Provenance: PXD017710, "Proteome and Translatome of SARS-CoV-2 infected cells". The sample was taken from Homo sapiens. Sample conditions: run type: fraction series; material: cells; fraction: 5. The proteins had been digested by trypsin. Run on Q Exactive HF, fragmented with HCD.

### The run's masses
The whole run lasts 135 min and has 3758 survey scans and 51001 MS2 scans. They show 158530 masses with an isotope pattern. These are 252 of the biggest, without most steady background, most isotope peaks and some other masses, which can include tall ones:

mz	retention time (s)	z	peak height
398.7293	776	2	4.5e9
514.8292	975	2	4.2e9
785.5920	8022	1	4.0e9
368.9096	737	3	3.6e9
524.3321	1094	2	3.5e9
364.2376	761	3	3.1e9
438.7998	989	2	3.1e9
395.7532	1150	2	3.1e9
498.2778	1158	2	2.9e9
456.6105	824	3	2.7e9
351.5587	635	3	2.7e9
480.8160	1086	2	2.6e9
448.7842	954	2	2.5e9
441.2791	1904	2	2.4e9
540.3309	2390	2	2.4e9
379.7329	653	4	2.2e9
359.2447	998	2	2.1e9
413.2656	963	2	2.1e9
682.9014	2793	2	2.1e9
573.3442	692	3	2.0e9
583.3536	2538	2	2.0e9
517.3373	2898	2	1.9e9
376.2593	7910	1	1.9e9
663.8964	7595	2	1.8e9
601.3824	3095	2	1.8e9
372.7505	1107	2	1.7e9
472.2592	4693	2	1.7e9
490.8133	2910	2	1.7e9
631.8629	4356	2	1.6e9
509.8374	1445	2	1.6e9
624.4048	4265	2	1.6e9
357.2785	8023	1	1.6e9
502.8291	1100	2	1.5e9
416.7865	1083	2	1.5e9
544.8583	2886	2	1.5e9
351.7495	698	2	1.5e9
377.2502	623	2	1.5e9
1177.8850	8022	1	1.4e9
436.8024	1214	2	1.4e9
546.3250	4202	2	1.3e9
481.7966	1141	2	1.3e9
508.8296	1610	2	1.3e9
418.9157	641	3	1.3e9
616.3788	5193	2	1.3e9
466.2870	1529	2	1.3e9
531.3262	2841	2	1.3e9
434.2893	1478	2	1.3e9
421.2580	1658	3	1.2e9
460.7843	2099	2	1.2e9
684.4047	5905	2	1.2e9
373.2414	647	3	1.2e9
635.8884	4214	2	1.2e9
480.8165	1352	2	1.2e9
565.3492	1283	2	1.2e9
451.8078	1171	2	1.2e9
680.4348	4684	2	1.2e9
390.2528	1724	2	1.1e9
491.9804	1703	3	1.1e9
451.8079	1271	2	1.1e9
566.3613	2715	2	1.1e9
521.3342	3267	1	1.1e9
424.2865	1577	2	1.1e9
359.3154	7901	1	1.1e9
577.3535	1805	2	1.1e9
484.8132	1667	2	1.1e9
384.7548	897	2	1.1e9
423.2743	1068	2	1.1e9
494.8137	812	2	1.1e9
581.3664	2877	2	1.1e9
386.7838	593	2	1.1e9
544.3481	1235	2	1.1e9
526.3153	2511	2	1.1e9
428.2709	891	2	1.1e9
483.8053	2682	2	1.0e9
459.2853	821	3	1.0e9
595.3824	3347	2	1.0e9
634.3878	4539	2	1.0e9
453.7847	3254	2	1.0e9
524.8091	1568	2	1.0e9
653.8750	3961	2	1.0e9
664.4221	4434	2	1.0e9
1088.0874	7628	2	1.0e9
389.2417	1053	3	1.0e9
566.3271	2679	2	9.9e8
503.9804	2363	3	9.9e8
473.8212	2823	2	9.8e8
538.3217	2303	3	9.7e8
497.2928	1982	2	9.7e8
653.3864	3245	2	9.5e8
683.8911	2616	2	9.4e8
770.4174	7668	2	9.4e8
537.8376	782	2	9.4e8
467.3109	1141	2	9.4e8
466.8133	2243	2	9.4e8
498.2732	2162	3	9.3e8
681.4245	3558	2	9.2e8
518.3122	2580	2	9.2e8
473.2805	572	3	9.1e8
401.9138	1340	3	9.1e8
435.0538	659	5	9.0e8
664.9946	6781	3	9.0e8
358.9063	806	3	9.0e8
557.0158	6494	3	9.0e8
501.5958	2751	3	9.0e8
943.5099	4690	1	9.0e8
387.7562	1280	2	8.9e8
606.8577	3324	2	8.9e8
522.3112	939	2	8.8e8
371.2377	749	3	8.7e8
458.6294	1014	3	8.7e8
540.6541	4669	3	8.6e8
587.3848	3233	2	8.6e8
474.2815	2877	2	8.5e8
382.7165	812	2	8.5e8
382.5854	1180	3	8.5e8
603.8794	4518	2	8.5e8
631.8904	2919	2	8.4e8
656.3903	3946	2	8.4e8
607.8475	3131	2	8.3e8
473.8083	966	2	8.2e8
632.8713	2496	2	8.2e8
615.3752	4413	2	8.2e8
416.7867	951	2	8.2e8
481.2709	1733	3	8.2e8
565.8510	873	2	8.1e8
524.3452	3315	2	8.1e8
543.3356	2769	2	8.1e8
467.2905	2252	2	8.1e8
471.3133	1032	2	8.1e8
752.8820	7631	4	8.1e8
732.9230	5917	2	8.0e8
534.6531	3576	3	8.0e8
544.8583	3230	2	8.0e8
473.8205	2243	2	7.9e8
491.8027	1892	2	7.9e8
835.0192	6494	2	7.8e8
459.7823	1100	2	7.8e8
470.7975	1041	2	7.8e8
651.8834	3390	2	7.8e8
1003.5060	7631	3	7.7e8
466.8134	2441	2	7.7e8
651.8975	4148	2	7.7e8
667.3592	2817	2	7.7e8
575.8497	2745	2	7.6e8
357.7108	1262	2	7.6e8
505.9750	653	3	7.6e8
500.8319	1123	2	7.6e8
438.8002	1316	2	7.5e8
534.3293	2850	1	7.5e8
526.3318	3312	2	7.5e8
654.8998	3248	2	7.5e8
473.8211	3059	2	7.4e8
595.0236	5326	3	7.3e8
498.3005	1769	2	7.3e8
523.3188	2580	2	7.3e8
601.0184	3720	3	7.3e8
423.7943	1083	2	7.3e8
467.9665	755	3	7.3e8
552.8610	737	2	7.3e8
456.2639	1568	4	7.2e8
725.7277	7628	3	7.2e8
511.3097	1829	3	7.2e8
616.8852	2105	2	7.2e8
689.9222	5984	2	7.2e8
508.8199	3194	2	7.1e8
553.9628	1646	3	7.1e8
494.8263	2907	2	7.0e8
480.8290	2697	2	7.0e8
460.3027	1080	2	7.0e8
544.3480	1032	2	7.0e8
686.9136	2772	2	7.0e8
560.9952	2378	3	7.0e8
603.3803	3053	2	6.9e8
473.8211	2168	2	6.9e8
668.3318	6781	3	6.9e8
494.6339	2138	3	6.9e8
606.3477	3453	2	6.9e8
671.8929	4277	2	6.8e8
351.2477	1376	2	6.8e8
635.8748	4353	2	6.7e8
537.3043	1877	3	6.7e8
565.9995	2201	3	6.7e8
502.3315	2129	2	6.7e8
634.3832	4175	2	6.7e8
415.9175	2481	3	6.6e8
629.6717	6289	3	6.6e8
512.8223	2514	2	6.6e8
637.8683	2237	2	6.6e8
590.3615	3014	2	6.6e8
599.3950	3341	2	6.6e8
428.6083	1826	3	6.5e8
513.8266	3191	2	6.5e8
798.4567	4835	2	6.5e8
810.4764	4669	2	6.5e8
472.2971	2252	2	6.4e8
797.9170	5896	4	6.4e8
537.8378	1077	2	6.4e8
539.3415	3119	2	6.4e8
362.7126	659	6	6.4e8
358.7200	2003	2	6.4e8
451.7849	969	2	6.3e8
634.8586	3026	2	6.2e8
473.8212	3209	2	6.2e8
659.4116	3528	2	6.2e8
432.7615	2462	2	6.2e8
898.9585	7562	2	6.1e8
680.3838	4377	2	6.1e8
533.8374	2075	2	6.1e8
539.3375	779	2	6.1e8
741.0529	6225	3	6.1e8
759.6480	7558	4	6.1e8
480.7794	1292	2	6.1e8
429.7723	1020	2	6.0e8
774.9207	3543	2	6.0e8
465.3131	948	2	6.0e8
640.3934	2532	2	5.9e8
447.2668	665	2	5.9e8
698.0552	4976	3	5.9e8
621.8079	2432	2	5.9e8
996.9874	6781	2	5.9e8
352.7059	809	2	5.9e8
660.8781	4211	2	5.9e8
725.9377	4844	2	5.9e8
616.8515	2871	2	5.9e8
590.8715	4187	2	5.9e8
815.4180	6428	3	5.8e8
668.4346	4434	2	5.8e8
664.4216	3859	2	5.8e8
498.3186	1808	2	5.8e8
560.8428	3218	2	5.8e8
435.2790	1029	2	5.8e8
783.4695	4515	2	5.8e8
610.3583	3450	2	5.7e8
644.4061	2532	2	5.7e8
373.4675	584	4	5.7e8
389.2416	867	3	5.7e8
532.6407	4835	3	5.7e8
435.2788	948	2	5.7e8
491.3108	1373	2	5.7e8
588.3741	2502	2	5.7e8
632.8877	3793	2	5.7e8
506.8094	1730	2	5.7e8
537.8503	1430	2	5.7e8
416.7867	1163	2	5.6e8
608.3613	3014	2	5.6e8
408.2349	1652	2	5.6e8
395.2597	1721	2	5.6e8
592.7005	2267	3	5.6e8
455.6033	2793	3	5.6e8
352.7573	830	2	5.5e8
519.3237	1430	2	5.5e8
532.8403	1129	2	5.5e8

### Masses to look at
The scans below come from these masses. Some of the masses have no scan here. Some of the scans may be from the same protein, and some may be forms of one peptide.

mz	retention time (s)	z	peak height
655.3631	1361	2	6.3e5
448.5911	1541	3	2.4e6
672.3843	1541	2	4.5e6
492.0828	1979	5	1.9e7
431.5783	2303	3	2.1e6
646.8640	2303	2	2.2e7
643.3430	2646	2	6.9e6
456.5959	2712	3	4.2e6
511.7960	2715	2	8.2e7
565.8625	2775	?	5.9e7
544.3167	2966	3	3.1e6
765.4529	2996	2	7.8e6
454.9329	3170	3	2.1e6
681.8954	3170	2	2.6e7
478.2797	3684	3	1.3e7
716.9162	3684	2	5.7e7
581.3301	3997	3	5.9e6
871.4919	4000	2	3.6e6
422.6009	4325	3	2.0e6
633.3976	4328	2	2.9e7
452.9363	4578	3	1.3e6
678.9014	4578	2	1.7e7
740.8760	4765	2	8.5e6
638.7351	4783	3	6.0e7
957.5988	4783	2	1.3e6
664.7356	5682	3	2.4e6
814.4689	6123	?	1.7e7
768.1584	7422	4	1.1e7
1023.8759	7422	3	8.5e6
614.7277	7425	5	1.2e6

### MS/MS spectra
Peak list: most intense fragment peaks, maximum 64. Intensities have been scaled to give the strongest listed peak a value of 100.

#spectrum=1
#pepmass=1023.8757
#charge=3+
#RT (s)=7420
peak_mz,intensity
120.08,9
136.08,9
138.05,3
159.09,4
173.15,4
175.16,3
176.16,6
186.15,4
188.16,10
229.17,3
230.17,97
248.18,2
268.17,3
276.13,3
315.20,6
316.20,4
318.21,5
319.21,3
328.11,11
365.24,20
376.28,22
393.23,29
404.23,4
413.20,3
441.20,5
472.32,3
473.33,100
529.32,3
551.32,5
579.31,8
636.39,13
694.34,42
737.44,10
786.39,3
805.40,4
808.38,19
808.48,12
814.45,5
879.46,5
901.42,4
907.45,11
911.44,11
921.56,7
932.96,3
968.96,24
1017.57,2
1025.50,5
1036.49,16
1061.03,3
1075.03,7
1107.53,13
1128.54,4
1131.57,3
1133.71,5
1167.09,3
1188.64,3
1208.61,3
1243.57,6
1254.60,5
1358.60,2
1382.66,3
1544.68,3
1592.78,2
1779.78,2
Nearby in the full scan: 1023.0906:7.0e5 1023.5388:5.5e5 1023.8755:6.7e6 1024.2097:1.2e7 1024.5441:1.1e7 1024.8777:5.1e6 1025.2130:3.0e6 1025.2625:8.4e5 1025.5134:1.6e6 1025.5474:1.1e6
Identified fragments:
120.08 immonium F
136.08 immonium Y
159.09 immonium W
230.17 cleaved tag
276.13 FQ internal
328.11 PDD internal
365.24 a1
376.28 y1
393.23 b1
441.20 PDDL internal
473.33 y2
551.32 a2
579.31 b2
636.39 y3
694.34 b3
737.44 y4
805.40 b11^2
808.38 b4
808.48 y5
879.46 a5
907.45 b5
911.44 b13^2
921.56 y6
968.96 b14^2
1017.57 y16^2
1025.50 b15^2
1036.49 b6
1075.03 b16^2
1107.53 b7
1131.57 b17^2
1133.71 y8
1167.09 b18^2
1188.64 y19^2
1208.61 b19-18^2
1254.60 b8
1382.66 b9
1592.78 b11-17
Peptide call: (+229.16)-YWDNVEAFQARPDDLVIATYPK(+229.16) (prob. 99%)
From: Sulfotransferase 1E1 (SULT1E1, P49888)

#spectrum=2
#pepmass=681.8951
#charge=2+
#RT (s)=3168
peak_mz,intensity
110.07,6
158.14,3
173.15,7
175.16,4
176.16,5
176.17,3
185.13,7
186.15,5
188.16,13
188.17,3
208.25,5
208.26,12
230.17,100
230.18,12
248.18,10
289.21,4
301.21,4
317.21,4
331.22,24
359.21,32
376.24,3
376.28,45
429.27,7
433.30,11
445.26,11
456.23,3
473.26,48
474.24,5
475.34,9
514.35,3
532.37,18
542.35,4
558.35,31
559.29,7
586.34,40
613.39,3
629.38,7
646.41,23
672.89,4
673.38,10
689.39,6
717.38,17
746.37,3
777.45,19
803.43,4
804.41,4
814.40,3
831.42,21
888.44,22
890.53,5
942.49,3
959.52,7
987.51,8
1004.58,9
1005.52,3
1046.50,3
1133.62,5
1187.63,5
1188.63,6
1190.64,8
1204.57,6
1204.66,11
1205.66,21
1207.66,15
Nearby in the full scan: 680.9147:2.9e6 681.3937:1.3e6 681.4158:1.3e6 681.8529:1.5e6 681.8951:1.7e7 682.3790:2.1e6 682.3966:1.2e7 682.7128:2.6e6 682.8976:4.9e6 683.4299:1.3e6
Identified fragments:
230.17 cleaved tag
331.22 a1
359.21 b1
376.28 y1
445.26 a2
456.23 b2-17
473.26 b2
475.34 y2
514.35 y3-18
532.37 y3
558.35 a3
586.34 b3
629.38 y4-17
646.41 y4
672.89 p-18^2
673.38 p-17^2
689.39 a4
717.38 b4
777.45 y5
803.43 a5
814.40 b5-17
831.42 b5
888.44 b6
890.53 y6
959.52 a7
987.51 b7
1004.58 y7
Peptide call: (+229.16)-ENLMNGVK(+229.16) (prob. 99%)
From: Sulfotransferase 1E1 (SULT1E1, P49888)

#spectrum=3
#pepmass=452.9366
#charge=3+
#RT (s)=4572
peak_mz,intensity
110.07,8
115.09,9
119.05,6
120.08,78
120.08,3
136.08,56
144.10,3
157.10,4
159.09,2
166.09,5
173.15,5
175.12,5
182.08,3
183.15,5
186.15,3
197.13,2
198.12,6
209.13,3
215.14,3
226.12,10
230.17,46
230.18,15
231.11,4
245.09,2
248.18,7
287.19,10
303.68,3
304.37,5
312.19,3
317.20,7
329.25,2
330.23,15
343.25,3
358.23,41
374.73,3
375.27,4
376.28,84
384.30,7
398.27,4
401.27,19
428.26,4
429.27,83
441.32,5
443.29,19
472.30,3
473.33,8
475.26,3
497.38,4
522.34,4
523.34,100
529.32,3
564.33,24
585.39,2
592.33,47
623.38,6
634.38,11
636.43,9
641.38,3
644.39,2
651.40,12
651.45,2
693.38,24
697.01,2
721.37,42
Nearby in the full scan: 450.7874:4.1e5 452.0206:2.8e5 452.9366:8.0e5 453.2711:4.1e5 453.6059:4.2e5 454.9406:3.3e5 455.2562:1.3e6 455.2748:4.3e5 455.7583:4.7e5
Identified fragments:
120.08 immonium F
136.08 immonium Y
230.17 cleaved tag
287.19 b1
330.23 a2
358.23 b2
376.28 y1
401.27 a3
429.27 b3
523.34 y2
564.33 a4
592.33 b4
636.43 y3
693.38 a5
721.37 b5
Peptide call: (+229.16)-GAAYEIFK(+229.16) (prob. 99%)
From: ATP-dependent translocase ABCB1 (ABCB1, P08183)

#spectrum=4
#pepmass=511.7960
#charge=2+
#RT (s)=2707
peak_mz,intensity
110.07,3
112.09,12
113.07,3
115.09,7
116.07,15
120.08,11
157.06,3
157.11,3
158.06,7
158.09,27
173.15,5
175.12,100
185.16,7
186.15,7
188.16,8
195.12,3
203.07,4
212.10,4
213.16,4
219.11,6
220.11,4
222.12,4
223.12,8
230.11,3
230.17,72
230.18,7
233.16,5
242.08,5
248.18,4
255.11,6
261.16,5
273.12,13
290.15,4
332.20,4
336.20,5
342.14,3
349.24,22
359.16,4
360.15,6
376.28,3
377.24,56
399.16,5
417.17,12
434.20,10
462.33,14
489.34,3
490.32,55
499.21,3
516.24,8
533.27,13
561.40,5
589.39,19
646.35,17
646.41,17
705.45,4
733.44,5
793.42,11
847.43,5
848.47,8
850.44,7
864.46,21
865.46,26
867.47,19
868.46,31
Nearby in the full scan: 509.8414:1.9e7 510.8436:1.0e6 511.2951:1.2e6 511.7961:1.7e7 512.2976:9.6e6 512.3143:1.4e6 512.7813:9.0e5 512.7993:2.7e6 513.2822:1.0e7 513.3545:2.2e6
Identified fragments:
112.09 immonium R-17
120.08 immonium F
157.11 y1-18
158.09 y1-17
175.12 y1
185.16 IV-28 internal
203.07 SD internal
213.16 IV internal
230.17 cleaved tag
273.12 y2-17
290.15 y2
349.24 a1
359.16 VGSD internal
360.15 y3-17
377.24 b1
417.17 y4-17
434.20 y4
462.33 a2
490.32 b2
516.24 y5-17
533.27 y5
561.40 a3
589.39 b3
646.35 y6
646.41 b4
705.45 a5
733.44 b5
848.47 b6
Peptide call: (+229.16)-FIVGSDR (prob. 99%)
From: LRP chaperone MESD (MESD, Q14696)

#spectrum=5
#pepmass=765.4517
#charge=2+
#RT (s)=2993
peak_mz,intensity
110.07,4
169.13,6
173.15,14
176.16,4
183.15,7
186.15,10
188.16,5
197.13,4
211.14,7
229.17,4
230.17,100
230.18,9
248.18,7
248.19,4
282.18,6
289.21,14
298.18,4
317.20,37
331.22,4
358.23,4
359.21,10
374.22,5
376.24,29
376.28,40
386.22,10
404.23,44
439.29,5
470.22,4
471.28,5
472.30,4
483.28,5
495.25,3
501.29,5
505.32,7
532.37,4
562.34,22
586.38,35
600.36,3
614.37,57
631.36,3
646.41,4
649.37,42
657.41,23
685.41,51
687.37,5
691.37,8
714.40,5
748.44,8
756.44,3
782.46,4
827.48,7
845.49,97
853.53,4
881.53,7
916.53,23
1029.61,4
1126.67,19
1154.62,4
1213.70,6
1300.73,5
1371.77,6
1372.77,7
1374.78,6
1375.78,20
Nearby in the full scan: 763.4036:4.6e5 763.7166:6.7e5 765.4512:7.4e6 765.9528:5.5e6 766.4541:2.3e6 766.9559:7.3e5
Identified fragments:
169.13 PV-28 internal
183.15 PL-28 internal
197.13 PV internal
211.14 PL internal
230.17 cleaved tag
282.18 PLA internal
289.21 a1
298.18 SPL internal
317.20 b1
376.24 a2
376.28 y1
386.22 b2-18
404.23 b2
470.22 PVSGE internal
483.28 b3-18
501.29 b3
505.32 y2
562.34 y3
586.38 a4
614.37 b4
631.36 y4-18
649.37 y4
657.41 a5
685.41 b5
748.44 y5
756.44 p-18^2
782.46 b6
827.48 y6-18
845.49 y6
853.53 a7
881.53 b7
916.53 y7
1029.61 y8
1126.67 y9
1154.62 b10
1213.70 y10
Peptide call: (+229.16)-SSPLAPVSGEK(+229.16) (prob. 99%)
From: Lipase maturation factor 2 (LMF2, Q9BU23)

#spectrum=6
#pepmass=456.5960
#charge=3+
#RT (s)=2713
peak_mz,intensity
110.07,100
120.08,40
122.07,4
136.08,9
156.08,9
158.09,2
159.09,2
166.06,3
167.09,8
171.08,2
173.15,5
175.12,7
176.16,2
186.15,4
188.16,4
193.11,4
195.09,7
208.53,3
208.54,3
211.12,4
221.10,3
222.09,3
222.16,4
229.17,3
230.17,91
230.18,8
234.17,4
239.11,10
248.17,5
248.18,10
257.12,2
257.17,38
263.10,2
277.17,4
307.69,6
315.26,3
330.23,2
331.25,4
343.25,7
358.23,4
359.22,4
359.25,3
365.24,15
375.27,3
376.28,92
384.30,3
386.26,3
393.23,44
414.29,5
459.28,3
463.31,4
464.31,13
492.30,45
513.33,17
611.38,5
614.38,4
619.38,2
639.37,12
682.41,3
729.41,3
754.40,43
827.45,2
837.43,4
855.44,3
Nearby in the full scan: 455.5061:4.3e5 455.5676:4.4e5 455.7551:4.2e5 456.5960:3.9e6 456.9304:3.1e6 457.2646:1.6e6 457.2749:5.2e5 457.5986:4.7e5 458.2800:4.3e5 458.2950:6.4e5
Identified fragments:
110.07 immonium H
120.08 immonium F
136.08 immonium Y
211.12 TH-28 internal
221.10 TH-18 internal
230.17 cleaved tag
239.11 TH internal
257.17 y2^2
263.10 FD internal
307.69 y3^2
359.25 y1-17
365.24 a1
376.28 y1
393.23 b1
464.31 a2
492.30 b2
513.33 y2
611.38 a3
614.38 y3
639.37 b3
729.41 y4
754.40 b4
827.45 a5
837.43 b5-18
855.44 b5
Peptide call: (+229.16)-YVFDTHK(+229.16) (prob. 99%)
From: Selenocysteine-specific elongation factor (EEFSEC, P57772)

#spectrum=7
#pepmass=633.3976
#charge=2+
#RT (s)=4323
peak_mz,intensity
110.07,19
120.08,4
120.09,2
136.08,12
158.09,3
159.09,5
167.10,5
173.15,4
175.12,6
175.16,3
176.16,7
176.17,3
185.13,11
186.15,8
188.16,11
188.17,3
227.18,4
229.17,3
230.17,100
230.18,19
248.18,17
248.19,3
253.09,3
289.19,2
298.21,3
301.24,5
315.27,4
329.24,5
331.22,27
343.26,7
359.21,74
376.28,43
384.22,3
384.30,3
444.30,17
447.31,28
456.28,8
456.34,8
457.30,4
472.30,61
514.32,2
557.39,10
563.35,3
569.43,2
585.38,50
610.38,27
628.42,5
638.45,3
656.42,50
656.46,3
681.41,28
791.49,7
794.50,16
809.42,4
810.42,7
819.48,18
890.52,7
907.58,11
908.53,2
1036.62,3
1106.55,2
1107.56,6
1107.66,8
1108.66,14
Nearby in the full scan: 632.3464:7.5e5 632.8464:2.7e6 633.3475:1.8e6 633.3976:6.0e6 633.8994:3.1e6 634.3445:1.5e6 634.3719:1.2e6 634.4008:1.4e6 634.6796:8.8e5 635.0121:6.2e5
Identified fragments:
136.08 immonium Y
185.13 LA internal
227.18 LL internal
230.17 cleaved tag
298.21 LLA internal
331.22 a1
359.21 b1
376.28 y1
444.30 a2
447.31 y2
472.30 b2
557.39 a3
585.38 b3
610.38 y3
628.42 a4
656.42 b4
681.41 y4
791.49 a5
794.50 y5
819.48 b5
890.52 b6
907.58 y6
Peptide call: (+229.16)-ELLAYAK(+229.16) (prob. 99%)
From: ATP-dependent translocase ABCB1 (ABCB1, P08183)

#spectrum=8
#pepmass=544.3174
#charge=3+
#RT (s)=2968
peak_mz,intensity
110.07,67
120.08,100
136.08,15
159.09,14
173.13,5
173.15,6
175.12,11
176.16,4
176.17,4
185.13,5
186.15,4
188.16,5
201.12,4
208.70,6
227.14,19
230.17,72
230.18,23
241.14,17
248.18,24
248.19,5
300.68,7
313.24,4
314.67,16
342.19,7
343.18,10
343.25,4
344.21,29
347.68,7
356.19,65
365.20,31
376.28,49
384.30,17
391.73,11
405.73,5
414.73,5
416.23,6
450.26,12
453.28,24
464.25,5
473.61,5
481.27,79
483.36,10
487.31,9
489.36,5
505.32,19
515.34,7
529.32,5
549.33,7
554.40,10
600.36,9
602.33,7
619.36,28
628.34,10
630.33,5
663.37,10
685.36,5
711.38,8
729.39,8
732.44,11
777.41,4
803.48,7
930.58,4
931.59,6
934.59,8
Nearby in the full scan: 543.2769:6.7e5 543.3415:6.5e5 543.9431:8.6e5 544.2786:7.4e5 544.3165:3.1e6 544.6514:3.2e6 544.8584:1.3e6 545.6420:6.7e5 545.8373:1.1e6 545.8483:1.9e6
Identified fragments:
110.07 immonium H
120.08 immonium F
173.13 TV-28 internal
185.13 AL internal
201.12 TV internal
230.17 cleaved tag
241.14 b2^2
314.67 b3^2
344.21 b1
356.19 b4-18^2
365.20 b4^2
376.28 y1
405.73 b5-18^2
414.73 b5^2
453.28 a2
464.25 b2-17
481.27 b2
487.31 y2-18
505.32 y2
602.33 y3-17
619.36 y3
628.34 b3
711.38 b4-18
729.39 b4
732.44 y4
803.48 y5
Peptide call: (+229.16)-NHFTVALNEK(+229.16) (prob. 99%)
From: Sulfotransferase 1E1 (SULT1E1, P49888)

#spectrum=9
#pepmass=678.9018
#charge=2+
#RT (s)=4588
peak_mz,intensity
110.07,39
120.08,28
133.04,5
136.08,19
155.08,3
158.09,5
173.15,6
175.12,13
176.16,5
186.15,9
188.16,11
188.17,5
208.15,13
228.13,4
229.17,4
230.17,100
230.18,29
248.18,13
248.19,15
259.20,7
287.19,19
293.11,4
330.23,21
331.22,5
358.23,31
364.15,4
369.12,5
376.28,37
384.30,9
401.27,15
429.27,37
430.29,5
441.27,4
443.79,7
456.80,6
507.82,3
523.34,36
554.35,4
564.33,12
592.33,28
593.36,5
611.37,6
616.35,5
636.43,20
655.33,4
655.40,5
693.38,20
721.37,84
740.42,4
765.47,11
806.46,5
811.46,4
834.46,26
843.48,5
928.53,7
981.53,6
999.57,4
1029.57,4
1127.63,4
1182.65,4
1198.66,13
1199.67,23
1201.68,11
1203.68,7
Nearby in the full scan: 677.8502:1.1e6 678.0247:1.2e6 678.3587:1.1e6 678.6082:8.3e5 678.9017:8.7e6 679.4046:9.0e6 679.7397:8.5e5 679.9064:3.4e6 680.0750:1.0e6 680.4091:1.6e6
Same neutral mass as scan 3, in a different charge state and at about the same time. Recurring here: that scan's b1, b2, b3, b4, b5, y1, y2 and y3.
Identified fragments:
120.08 immonium F
136.08 immonium Y
230.17 cleaved tag
259.20 a1
287.19 b1
293.11 YE internal
330.23 a2
358.23 b2
364.15 AYE internal
376.28 y1
401.27 a3
429.27 b3
523.34 y2
564.33 a4
592.33 b4
636.43 y3
693.38 a5
721.37 b5
765.47 y4
806.46 a6
834.46 b6
928.53 y5
981.53 b7
999.57 y6
Peptide call: (+229.16)-GAAYEIFK(+229.16) (prob. 99%)
From: ATP-dependent translocase ABCB1 (ABCB1, P08183)

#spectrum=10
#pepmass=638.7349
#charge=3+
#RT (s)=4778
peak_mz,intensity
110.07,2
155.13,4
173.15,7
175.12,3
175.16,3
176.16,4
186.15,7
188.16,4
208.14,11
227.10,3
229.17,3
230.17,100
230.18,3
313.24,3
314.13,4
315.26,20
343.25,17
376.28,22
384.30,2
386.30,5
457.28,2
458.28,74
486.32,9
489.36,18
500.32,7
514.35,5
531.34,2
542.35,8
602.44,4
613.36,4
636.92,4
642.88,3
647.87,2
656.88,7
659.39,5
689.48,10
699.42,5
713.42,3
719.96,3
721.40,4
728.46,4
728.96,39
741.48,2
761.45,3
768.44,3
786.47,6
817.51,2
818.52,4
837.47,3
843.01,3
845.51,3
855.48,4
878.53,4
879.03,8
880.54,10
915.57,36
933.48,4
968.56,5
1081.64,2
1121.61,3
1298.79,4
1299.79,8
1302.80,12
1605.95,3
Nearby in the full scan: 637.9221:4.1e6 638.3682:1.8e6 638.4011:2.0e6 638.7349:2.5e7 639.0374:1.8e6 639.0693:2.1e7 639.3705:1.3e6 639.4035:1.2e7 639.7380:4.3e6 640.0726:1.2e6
Identified fragments:
227.10 PE internal
230.17 cleaved tag
314.13 PES internal
315.26 a1
343.25 b1
376.28 y1
458.28 b2
489.36 y2
500.32 b5^2
542.35 PSK(+229.16) internal
602.44 y3
613.36 b7^2
636.92 y7^2
647.87 b8-18^2
656.88 b8^2
689.48 y4
713.42 b9^2
719.96 y9-18^2
728.96 y9^2
761.45 b10-17^2
768.44 PSK(+229.16)PE internal
786.47 y10^2
818.52 y5
855.48 PSK(+229.16)PES internal
915.57 y6
Peptide call: (+229.16)-IDPSK(+229.16)PESILK(+229.16) (prob. 99%)
From: LRP chaperone MESD (MESD, Q14696)

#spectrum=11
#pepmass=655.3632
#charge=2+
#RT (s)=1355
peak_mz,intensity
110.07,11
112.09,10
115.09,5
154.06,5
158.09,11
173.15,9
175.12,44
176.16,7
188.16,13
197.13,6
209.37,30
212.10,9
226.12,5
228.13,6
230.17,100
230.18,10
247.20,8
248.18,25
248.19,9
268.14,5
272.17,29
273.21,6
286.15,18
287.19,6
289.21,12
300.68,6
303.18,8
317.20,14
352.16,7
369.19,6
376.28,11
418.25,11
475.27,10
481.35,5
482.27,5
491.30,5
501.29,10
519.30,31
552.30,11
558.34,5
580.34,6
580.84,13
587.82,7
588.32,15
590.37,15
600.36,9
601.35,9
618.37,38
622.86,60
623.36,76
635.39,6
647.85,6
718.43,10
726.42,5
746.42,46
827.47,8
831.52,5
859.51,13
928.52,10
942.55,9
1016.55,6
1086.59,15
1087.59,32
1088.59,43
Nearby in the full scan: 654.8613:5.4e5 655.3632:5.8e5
Identified fragments:
112.09 immonium R-17
158.09 y1-17
175.12 y1
230.17 cleaved tag
286.15 y2-17
289.21 a1
303.18 y2
317.20 b1
418.25 b2
491.30 a3
501.29 b3-18
519.30 b3
590.37 a4
600.36 b4-18
618.37 b4
622.86 p-64^2
623.36 p-64^2 13C
718.43 a5
726.42 y6-64
746.42 b5
827.47 y7-64
831.52 a6
859.51 b6
928.52 y8-64
942.55 b7-64
Peptide call: (+229.16)-STTVQLM(+15.99)QR selected as M+1 (prob. 99%)
From: ATP-dependent translocase ABCB1 (ABCB1, P08183)

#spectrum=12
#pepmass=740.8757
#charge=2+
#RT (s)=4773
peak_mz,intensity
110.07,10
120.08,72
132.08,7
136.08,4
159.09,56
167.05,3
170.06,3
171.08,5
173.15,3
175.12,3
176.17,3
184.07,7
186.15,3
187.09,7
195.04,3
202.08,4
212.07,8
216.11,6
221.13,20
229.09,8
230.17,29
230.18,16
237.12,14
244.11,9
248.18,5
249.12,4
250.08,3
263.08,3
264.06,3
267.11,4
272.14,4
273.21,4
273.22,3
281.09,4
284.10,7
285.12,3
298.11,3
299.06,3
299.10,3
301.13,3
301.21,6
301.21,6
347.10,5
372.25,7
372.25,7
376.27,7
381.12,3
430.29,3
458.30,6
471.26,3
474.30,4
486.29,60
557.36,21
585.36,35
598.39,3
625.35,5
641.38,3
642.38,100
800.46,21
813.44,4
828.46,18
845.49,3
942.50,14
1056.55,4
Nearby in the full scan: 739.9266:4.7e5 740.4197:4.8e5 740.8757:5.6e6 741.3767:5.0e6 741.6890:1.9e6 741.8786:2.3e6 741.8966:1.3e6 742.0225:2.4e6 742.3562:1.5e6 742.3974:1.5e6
Identified fragments:
120.08 immonium F
159.09 immonium W
184.07 NS-18 internal
202.08 NS internal
216.11 GW-28 internal
221.13 TF-28 internal
229.09 NN internal
230.17 cleaved tag
237.12 y2
244.11 GW internal
249.12 TF internal
273.21 a1
301.13 WN internal
301.21 b1
372.25 b2
458.30 a3
486.29 b3
557.36 a4
585.36 b4
625.35 b5-17
642.38 b5
800.46 a6
828.46 b6
942.50 b7
1056.55 b8
Peptide call: (+229.16)-AANVGWNNSTFA (prob. 99%)
From: Macrophage migration inhibitory factor (MIF, P14174)

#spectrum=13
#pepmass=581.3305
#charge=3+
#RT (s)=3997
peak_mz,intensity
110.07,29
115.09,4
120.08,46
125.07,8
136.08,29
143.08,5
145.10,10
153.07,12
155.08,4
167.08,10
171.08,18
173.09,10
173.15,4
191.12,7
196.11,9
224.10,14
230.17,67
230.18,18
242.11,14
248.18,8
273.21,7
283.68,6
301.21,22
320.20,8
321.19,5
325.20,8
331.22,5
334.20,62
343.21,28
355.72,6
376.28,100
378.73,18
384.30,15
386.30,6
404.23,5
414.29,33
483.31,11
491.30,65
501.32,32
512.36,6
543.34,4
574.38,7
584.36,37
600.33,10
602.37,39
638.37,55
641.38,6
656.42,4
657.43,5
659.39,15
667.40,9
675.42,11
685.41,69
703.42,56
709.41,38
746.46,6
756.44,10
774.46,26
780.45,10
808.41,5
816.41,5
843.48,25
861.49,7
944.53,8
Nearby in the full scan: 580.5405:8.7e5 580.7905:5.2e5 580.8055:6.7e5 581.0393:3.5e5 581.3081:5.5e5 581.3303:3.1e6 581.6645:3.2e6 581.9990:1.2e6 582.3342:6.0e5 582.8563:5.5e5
Identified fragments:
115.09 AA-28 internal
120.08 immonium F
143.08 AA internal
145.10 TA-28 internal
155.08 TA-18 internal
173.09 TA internal
230.17 cleaved tag
273.21 a1
301.21 b1
376.28 y1
386.30 a2
414.29 b2
483.31 b3-18
491.30 y2
501.32 b3
574.38 a4
584.36 b4-18
602.37 b4
638.37 y3
675.42 a5
685.41 b5-18
703.42 b5
709.41 y4
746.46 a6
756.44 b6-18
774.46 b6
780.45 y5
843.48 b7-18
861.49 b7
944.53 b8-18
Peptide call: (+229.16)-ALSTTASTAAFDK(+229.16) (prob. 99%)
From: Selenocysteine-specific elongation factor (EEFSEC, P57772)

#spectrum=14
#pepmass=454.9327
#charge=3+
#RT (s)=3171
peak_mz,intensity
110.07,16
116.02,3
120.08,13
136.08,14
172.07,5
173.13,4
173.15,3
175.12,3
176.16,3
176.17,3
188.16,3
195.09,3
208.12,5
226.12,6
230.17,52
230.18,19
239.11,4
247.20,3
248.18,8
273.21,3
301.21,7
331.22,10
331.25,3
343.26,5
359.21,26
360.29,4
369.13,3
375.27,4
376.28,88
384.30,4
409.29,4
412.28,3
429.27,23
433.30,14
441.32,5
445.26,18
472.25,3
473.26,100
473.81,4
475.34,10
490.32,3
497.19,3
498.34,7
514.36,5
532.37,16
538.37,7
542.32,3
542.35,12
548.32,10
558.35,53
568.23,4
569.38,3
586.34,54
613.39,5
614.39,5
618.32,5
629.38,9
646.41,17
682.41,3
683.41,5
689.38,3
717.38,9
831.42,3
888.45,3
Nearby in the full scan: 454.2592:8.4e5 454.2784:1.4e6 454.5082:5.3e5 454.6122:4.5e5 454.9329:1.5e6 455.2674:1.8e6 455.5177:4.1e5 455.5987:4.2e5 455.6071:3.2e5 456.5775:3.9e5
The same neutral mass as scan 2, in a different charge state and at about the same time. The peaks in common include that scan's b3, b4, b5, b6, y1, y2, y3 and y4.
Identified fragments:
172.07 NG internal
230.17 cleaved tag
331.22 a1
359.21 b1
376.28 y1
445.26 a2
473.26 b2
475.34 y2
514.36 y3-18
532.37 y3
558.35 a3
586.34 b3
629.38 y4-17
646.41 y4
689.38 a4
717.38 b4
831.42 b5
888.45 b6
Peptide call: (+229.16)-ENLMNGVK(+229.16) (prob. 99%)
From: Sulfotransferase 1E1 (SULT1E1, P49888)

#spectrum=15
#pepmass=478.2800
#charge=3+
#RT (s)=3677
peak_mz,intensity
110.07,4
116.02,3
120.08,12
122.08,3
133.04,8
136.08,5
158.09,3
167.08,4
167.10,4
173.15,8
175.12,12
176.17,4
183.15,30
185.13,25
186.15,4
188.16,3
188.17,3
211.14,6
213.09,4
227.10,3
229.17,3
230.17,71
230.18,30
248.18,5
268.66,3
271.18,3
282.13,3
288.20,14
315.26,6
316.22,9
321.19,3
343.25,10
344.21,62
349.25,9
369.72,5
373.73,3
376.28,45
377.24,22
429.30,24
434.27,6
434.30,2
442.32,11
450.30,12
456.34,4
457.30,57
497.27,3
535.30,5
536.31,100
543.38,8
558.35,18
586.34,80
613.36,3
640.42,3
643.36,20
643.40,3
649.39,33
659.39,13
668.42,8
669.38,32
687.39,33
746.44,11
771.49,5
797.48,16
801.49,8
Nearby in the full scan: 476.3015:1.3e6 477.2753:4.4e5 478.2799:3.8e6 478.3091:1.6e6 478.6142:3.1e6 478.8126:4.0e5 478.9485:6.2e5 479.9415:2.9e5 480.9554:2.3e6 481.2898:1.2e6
Identified fragments:
133.04 immonium C(cam)
183.15 PL-28 internal
211.14 PL internal
230.17 cleaved tag
268.66 y2^2
316.22 a1
344.21 b1
373.73 y4^2
376.28 y1
429.30 a2
457.30 b2
536.31 y2
558.35 a3
586.34 b3
649.39 y3
659.39 a4
669.38 b4-18
687.39 b4
746.44 y4
Peptide call: (+229.16)-NLETPLC(+57.02)K(+229.16) (prob. 99%)
From: Adenylate kinase 2, mitochondrial (AK2, P54819)

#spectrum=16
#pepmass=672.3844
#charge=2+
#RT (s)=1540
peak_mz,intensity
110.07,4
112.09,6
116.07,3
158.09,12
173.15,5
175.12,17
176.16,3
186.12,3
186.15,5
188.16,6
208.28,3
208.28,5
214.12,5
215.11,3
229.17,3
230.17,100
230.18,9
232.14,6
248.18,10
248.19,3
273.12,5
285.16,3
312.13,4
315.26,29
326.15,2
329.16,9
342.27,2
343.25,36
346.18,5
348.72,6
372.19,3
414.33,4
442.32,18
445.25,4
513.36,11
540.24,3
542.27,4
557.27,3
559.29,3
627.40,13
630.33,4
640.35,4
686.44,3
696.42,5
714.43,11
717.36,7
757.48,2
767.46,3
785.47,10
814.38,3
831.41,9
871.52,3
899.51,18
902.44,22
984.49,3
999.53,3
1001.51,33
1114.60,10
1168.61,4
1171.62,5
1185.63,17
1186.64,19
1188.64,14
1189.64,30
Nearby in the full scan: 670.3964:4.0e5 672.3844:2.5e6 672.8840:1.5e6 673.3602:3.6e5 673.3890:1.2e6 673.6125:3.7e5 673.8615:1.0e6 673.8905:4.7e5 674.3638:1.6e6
Identified fragments:
112.09 immonium R-17
158.09 y1-17
175.12 y1
186.12 NV-28 internal
214.12 NV internal
215.11 y2-17
230.17 cleaved tag
232.14 y2
273.12 ANS internal
285.16 VAN internal
315.26 a1
329.16 y3-17
343.25 b1
346.18 y3
372.19 VANS internal
414.33 a2
442.32 b2
445.25 y4
513.36 b3
542.27 y5-17
559.29 y5
627.40 b4
630.33 y6
686.44 a5
696.42 b5-18
714.43 b5
717.36 y7
757.48 a6
767.46 b6-18
785.47 b6
814.38 y8-17
831.41 y8
871.52 a7
899.51 b7
902.44 y9
984.49 y10-17
1001.51 y10
Peptide call: (+229.16)-IVANSANVNGR (prob. 99%)
From: von Willebrand factor A domain-containing protein 8 (VWA8, A3KMH1)

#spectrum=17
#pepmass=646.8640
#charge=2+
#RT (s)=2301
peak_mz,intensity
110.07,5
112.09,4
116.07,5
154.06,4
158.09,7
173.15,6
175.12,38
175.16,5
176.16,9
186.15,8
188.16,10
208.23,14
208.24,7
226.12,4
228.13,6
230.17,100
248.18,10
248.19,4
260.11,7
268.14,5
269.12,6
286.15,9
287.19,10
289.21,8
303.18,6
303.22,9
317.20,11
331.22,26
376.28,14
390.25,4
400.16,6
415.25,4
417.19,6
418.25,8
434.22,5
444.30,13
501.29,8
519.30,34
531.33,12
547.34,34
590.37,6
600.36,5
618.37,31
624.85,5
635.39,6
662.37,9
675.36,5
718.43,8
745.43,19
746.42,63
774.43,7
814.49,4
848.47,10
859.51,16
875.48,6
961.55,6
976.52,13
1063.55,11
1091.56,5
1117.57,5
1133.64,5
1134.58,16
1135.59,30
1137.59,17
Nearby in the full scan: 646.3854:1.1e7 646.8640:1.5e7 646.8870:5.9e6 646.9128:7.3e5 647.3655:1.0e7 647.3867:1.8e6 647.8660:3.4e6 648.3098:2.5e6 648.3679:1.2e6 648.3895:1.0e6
Identified fragments:
112.09 immonium R-17
158.09 y1-17
175.12 y1
230.17 cleaved tag
286.15 y2-17
289.21 a1
303.18 y2
317.20 b1
390.25 a2
417.19 y3-17
418.25 b2
434.22 y3
501.29 b3-18
519.30 b3
590.37 a4
600.36 b4-18
618.37 b4
675.36 y5
718.43 a5
746.42 b5
774.43 y6
859.51 b6
875.48 y7
976.52 y8
Peptide call: (+229.16)-STTVQLMQR (prob. 99%)
From: ATP-dependent translocase ABCB1 (ABCB1, P08183)
Probable second peptide in the scan: (+229.16)-TISVDGNK(+229.16)/2 at m/z 646.39, with y1 376.28, b2 444.30, b3 531.33, y3 547.34, y4 662.37, b5 745.43, y6 848.47, y7 961.55

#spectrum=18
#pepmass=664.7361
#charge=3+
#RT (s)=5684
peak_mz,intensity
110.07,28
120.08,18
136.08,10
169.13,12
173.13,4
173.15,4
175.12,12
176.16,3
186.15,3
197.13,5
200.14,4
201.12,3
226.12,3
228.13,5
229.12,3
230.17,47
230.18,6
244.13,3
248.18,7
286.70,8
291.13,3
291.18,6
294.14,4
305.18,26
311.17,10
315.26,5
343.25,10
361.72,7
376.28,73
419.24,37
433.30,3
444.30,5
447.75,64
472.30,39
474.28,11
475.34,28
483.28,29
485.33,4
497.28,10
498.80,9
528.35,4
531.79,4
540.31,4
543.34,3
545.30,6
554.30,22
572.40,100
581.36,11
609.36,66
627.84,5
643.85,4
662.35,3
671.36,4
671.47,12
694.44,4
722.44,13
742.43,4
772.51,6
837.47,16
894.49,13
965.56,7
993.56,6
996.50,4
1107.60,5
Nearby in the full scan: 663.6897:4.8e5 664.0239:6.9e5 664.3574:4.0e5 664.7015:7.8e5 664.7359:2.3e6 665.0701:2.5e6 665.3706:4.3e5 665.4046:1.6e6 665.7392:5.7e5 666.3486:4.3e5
Identified fragments:
110.07 immonium H
169.13 VP-28 internal
173.13 TV-28 internal
197.13 VP internal
200.14 NL-28 internal
201.12 TV internal
228.13 NL internal
229.12 ID internal
230.17 cleaved tag
286.70 y3^2
305.18 b3^2
315.26 a1
343.25 b1
361.72 b4^2
376.28 y1
419.24 b5^2
444.30 a2
447.75 b6^2
472.30 b2
475.34 y2
497.28 b7^2
545.30 b8-18^2
554.30 b8^2
572.40 y3
581.36 a3
609.36 b3
671.47 y4
694.44 a4
722.44 b4
772.51 y5
837.47 b5
894.49 b6
965.56 a7
993.56 b7
1107.60 b8
Peptide call: (+229.16)-LEHIDGVNLTVPVK(+229.16) (prob. 99%)
From: Mitochondrial mRNA pseudouridine synthase RPUSD3 (RPUSD3, Q6P087)

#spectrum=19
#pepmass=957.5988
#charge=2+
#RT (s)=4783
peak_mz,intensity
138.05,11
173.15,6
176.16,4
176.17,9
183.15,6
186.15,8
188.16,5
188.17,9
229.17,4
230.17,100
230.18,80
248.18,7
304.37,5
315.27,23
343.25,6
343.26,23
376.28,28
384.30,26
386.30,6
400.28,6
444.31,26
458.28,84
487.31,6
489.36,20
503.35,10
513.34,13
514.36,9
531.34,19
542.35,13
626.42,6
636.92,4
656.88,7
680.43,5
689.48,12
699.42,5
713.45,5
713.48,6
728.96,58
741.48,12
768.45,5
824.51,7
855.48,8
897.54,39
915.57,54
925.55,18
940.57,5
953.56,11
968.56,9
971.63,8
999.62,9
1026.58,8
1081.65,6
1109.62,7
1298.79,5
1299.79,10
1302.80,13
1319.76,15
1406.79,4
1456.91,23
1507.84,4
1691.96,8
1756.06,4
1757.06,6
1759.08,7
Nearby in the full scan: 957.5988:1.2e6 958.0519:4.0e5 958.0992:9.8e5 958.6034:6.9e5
The same neutral mass as scan 10, at another charge and at about the same time. Shared peaks include that scan's b2, b8^2, y1, y2, y4, y6, y7^2 and y9^2.
Identified fragments:
230.17 cleaved tag
343.25 b1
376.28 y1
458.28 b2
489.36 y2
542.35 PSK(+229.16) internal
636.92 y7^2
656.88 b8^2
680.43 y8^2
689.48 y4
728.96 y9^2
768.45 PSK(+229.16)PE internal
855.48 PSK(+229.16)PES internal
915.57 y6
971.63 a5
999.62 b5
1456.91 y9
Peptide call: (+229.16)-IDPSK(+229.16)PESILK(+229.16) (prob. 99%)
From: LRP chaperone MESD (MESD, Q14696)

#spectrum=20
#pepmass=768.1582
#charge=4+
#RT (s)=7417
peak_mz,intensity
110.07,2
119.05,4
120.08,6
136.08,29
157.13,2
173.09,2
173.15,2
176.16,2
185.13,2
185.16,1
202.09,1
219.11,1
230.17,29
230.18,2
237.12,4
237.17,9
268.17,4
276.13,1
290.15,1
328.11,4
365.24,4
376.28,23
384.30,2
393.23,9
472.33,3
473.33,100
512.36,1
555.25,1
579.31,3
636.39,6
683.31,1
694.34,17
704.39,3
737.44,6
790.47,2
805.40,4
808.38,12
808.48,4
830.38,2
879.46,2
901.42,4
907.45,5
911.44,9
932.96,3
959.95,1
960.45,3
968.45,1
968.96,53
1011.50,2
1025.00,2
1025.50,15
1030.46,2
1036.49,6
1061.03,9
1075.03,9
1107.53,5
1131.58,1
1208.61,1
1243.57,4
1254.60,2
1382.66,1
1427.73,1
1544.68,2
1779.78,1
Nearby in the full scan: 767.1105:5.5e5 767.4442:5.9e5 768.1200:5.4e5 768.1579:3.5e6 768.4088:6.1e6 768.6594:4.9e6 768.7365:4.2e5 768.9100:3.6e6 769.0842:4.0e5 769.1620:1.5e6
Same neutral mass as scan 1, at another charge and at about the same time. Shared peaks include that scan's b15^2, b16^2, b17^2, y1, y2, y3, y4 and y5.
Identified fragments:
120.08 immonium F
136.08 immonium Y
157.13 IA-28 internal
173.09 AT internal
185.13 IA internal
219.11 AF internal
230.17 cleaved tag
237.17 y2^2
276.13 FQ internal
328.11 PDD internal
365.24 a1
376.28 y1
393.23 b1
473.33 y2
579.31 b2
636.39 y3
694.34 b3
737.44 y4
790.47 y5-18
805.40 b11^2
808.38 b4
808.48 y5
879.46 a5
907.45 b5
911.44 b13^2
959.95 b14-18^2
960.45 b14-17^2
968.96 b14^2
1025.50 b15^2
1036.49 b6
1075.03 b16^2
1107.53 b7
1131.58 b17^2
1208.61 b19-18^2
1254.60 b8
1382.66 b9
Peptide call: (+229.16)-YWDNVEAFQARPDDLVIATYPK(+229.16) (prob. 99%)
From: Sulfotransferase 1E1 (SULT1E1, P49888)

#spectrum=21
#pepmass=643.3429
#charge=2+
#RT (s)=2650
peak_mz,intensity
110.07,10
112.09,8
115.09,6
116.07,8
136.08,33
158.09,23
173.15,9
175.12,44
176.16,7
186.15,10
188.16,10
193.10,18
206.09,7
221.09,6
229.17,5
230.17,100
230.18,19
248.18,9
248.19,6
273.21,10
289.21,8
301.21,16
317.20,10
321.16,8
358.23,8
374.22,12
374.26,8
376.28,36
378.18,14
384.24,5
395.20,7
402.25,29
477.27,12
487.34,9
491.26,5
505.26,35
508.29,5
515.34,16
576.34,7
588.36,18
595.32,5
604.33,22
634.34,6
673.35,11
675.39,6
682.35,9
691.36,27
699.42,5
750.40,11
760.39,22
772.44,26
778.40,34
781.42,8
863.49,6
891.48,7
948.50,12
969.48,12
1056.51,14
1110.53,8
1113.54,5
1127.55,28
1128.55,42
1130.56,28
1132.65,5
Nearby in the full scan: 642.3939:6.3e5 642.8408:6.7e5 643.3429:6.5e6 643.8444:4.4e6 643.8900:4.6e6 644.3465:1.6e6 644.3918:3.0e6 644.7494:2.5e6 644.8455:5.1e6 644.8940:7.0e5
Identified fragments:
112.09 immonium R-17
136.08 immonium Y
158.09 y1-17
175.12 y1
193.10 GY-28 internal
221.09 GY internal
230.17 cleaved tag
289.21 a1
317.20 b1
321.16 y2-17
374.22 b2
378.18 y3-17
395.20 y3
477.27 a3
491.26 y4-17
505.26 b3
508.29 y4
576.34 a4
595.32 y5
604.33 b4
634.34 p-18^2
673.35 b5-18
682.35 y6
691.36 b5
750.40 a6
760.39 b6-18
778.40 b6
781.42 y7
863.49 a7
891.48 b7
948.50 b8
969.48 y9
Peptide call: (+229.16)-SGMVSSIGYR (prob. 99%)
From: Arylsulfatase L (ARSL, P51690)
Probable second peptide in the scan: (+229.16)-ATLPSPDK(+229.16)/2 at m/z 643.89, with y1 376.28, b2 402.25, b3 515.34, y3 588.36, y4 675.39, b5 699.42, y5 772.44

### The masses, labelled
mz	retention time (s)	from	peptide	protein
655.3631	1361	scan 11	(+229.16)-STTVQLM(+15.99)QR selected as M+1	ABCB1
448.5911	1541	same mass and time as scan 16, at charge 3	(+229.16)-IVANSANVNGR	VWA8
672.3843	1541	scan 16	(+229.16)-IVANSANVNGR	VWA8
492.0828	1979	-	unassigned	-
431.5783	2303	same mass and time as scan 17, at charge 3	(+229.16)-STTVQLMQR	ABCB1
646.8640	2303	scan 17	(+229.16)-STTVQLMQR	ABCB1
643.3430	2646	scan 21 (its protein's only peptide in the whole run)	(+229.16)-SGMVSSIGYR	ARSL (rests on one peptide)
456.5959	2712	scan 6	(+229.16)-YVFDTHK(+229.16)	EEFSEC
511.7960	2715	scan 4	(+229.16)-FIVGSDR	MESD
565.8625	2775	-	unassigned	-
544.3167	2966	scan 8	(+229.16)-NHFTVALNEK(+229.16)	SULT1E1
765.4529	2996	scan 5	(+229.16)-SSPLAPVSGEK(+229.16)	LMF2
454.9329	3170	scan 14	(+229.16)-ENLMNGVK(+229.16)	SULT1E1
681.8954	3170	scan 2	(+229.16)-ENLMNGVK(+229.16)	SULT1E1
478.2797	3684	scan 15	(+229.16)-NLETPLC(+57.02)K(+229.16)	AK2
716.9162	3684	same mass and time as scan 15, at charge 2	(+229.16)-NLETPLC(+57.02)K(+229.16)	AK2
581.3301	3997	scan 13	(+229.16)-ALSTTASTAAFDK(+229.16)	EEFSEC
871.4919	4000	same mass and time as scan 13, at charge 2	(+229.16)-ALSTTASTAAFDK(+229.16)	EEFSEC
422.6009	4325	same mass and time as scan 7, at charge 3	(+229.16)-ELLAYAK(+229.16)	ABCB1
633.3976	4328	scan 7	(+229.16)-ELLAYAK(+229.16)	ABCB1
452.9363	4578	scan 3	(+229.16)-GAAYEIFK(+229.16)	ABCB1
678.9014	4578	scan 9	(+229.16)-GAAYEIFK(+229.16)	ABCB1
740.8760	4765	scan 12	(+229.16)-AANVGWNNSTFA	MIF
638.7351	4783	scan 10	(+229.16)-IDPSK(+229.16)PESILK(+229.16)	MESD
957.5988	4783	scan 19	(+229.16)-IDPSK(+229.16)PESILK(+229.16)	MESD
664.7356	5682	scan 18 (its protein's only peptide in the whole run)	(+229.16)-LEHIDGVNLTVPVK(+229.16)	RPUSD3 (rests on one peptide)
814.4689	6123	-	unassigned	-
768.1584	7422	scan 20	(+229.16)-YWDNVEAFQARPDDLVIATYPK(+229.16)	SULT1E1
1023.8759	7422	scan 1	(+229.16)-YWDNVEAFQARPDDLVIATYPK(+229.16)	SULT1E1
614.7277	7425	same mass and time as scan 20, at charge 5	(+229.16)-YWDNVEAFQARPDDLVIATYPK(+229.16)	SULT1E1

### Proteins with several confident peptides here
- Scans 1, 2, 8, 14 and 20: 3 peptides of Sulfotransferase 1E1 (SULT1E1, P49888). These scans cover residues 26-47, 86-93 and 265-274 of its 294 residues.
- Scans 3, 7, 9, 11 and 17: 3 peptides of ATP-dependent translocase ABCB1 (ABCB1, P08183). These scans cover residues 243-249, 360-367 and 434-442 of its 1280 residues.
- Scans 4, 10 and 19: 2 peptides of LRP chaperone MESD (MESD, Q14696). These scans cover residues 96-106 and 150-156 of its 234 residues.
- Scans 6 and 13: 2 peptides of Selenocysteine-specific elongation factor (EEFSEC, P57772). These scans cover residues 26-38 and 584-590 of its 596 residues.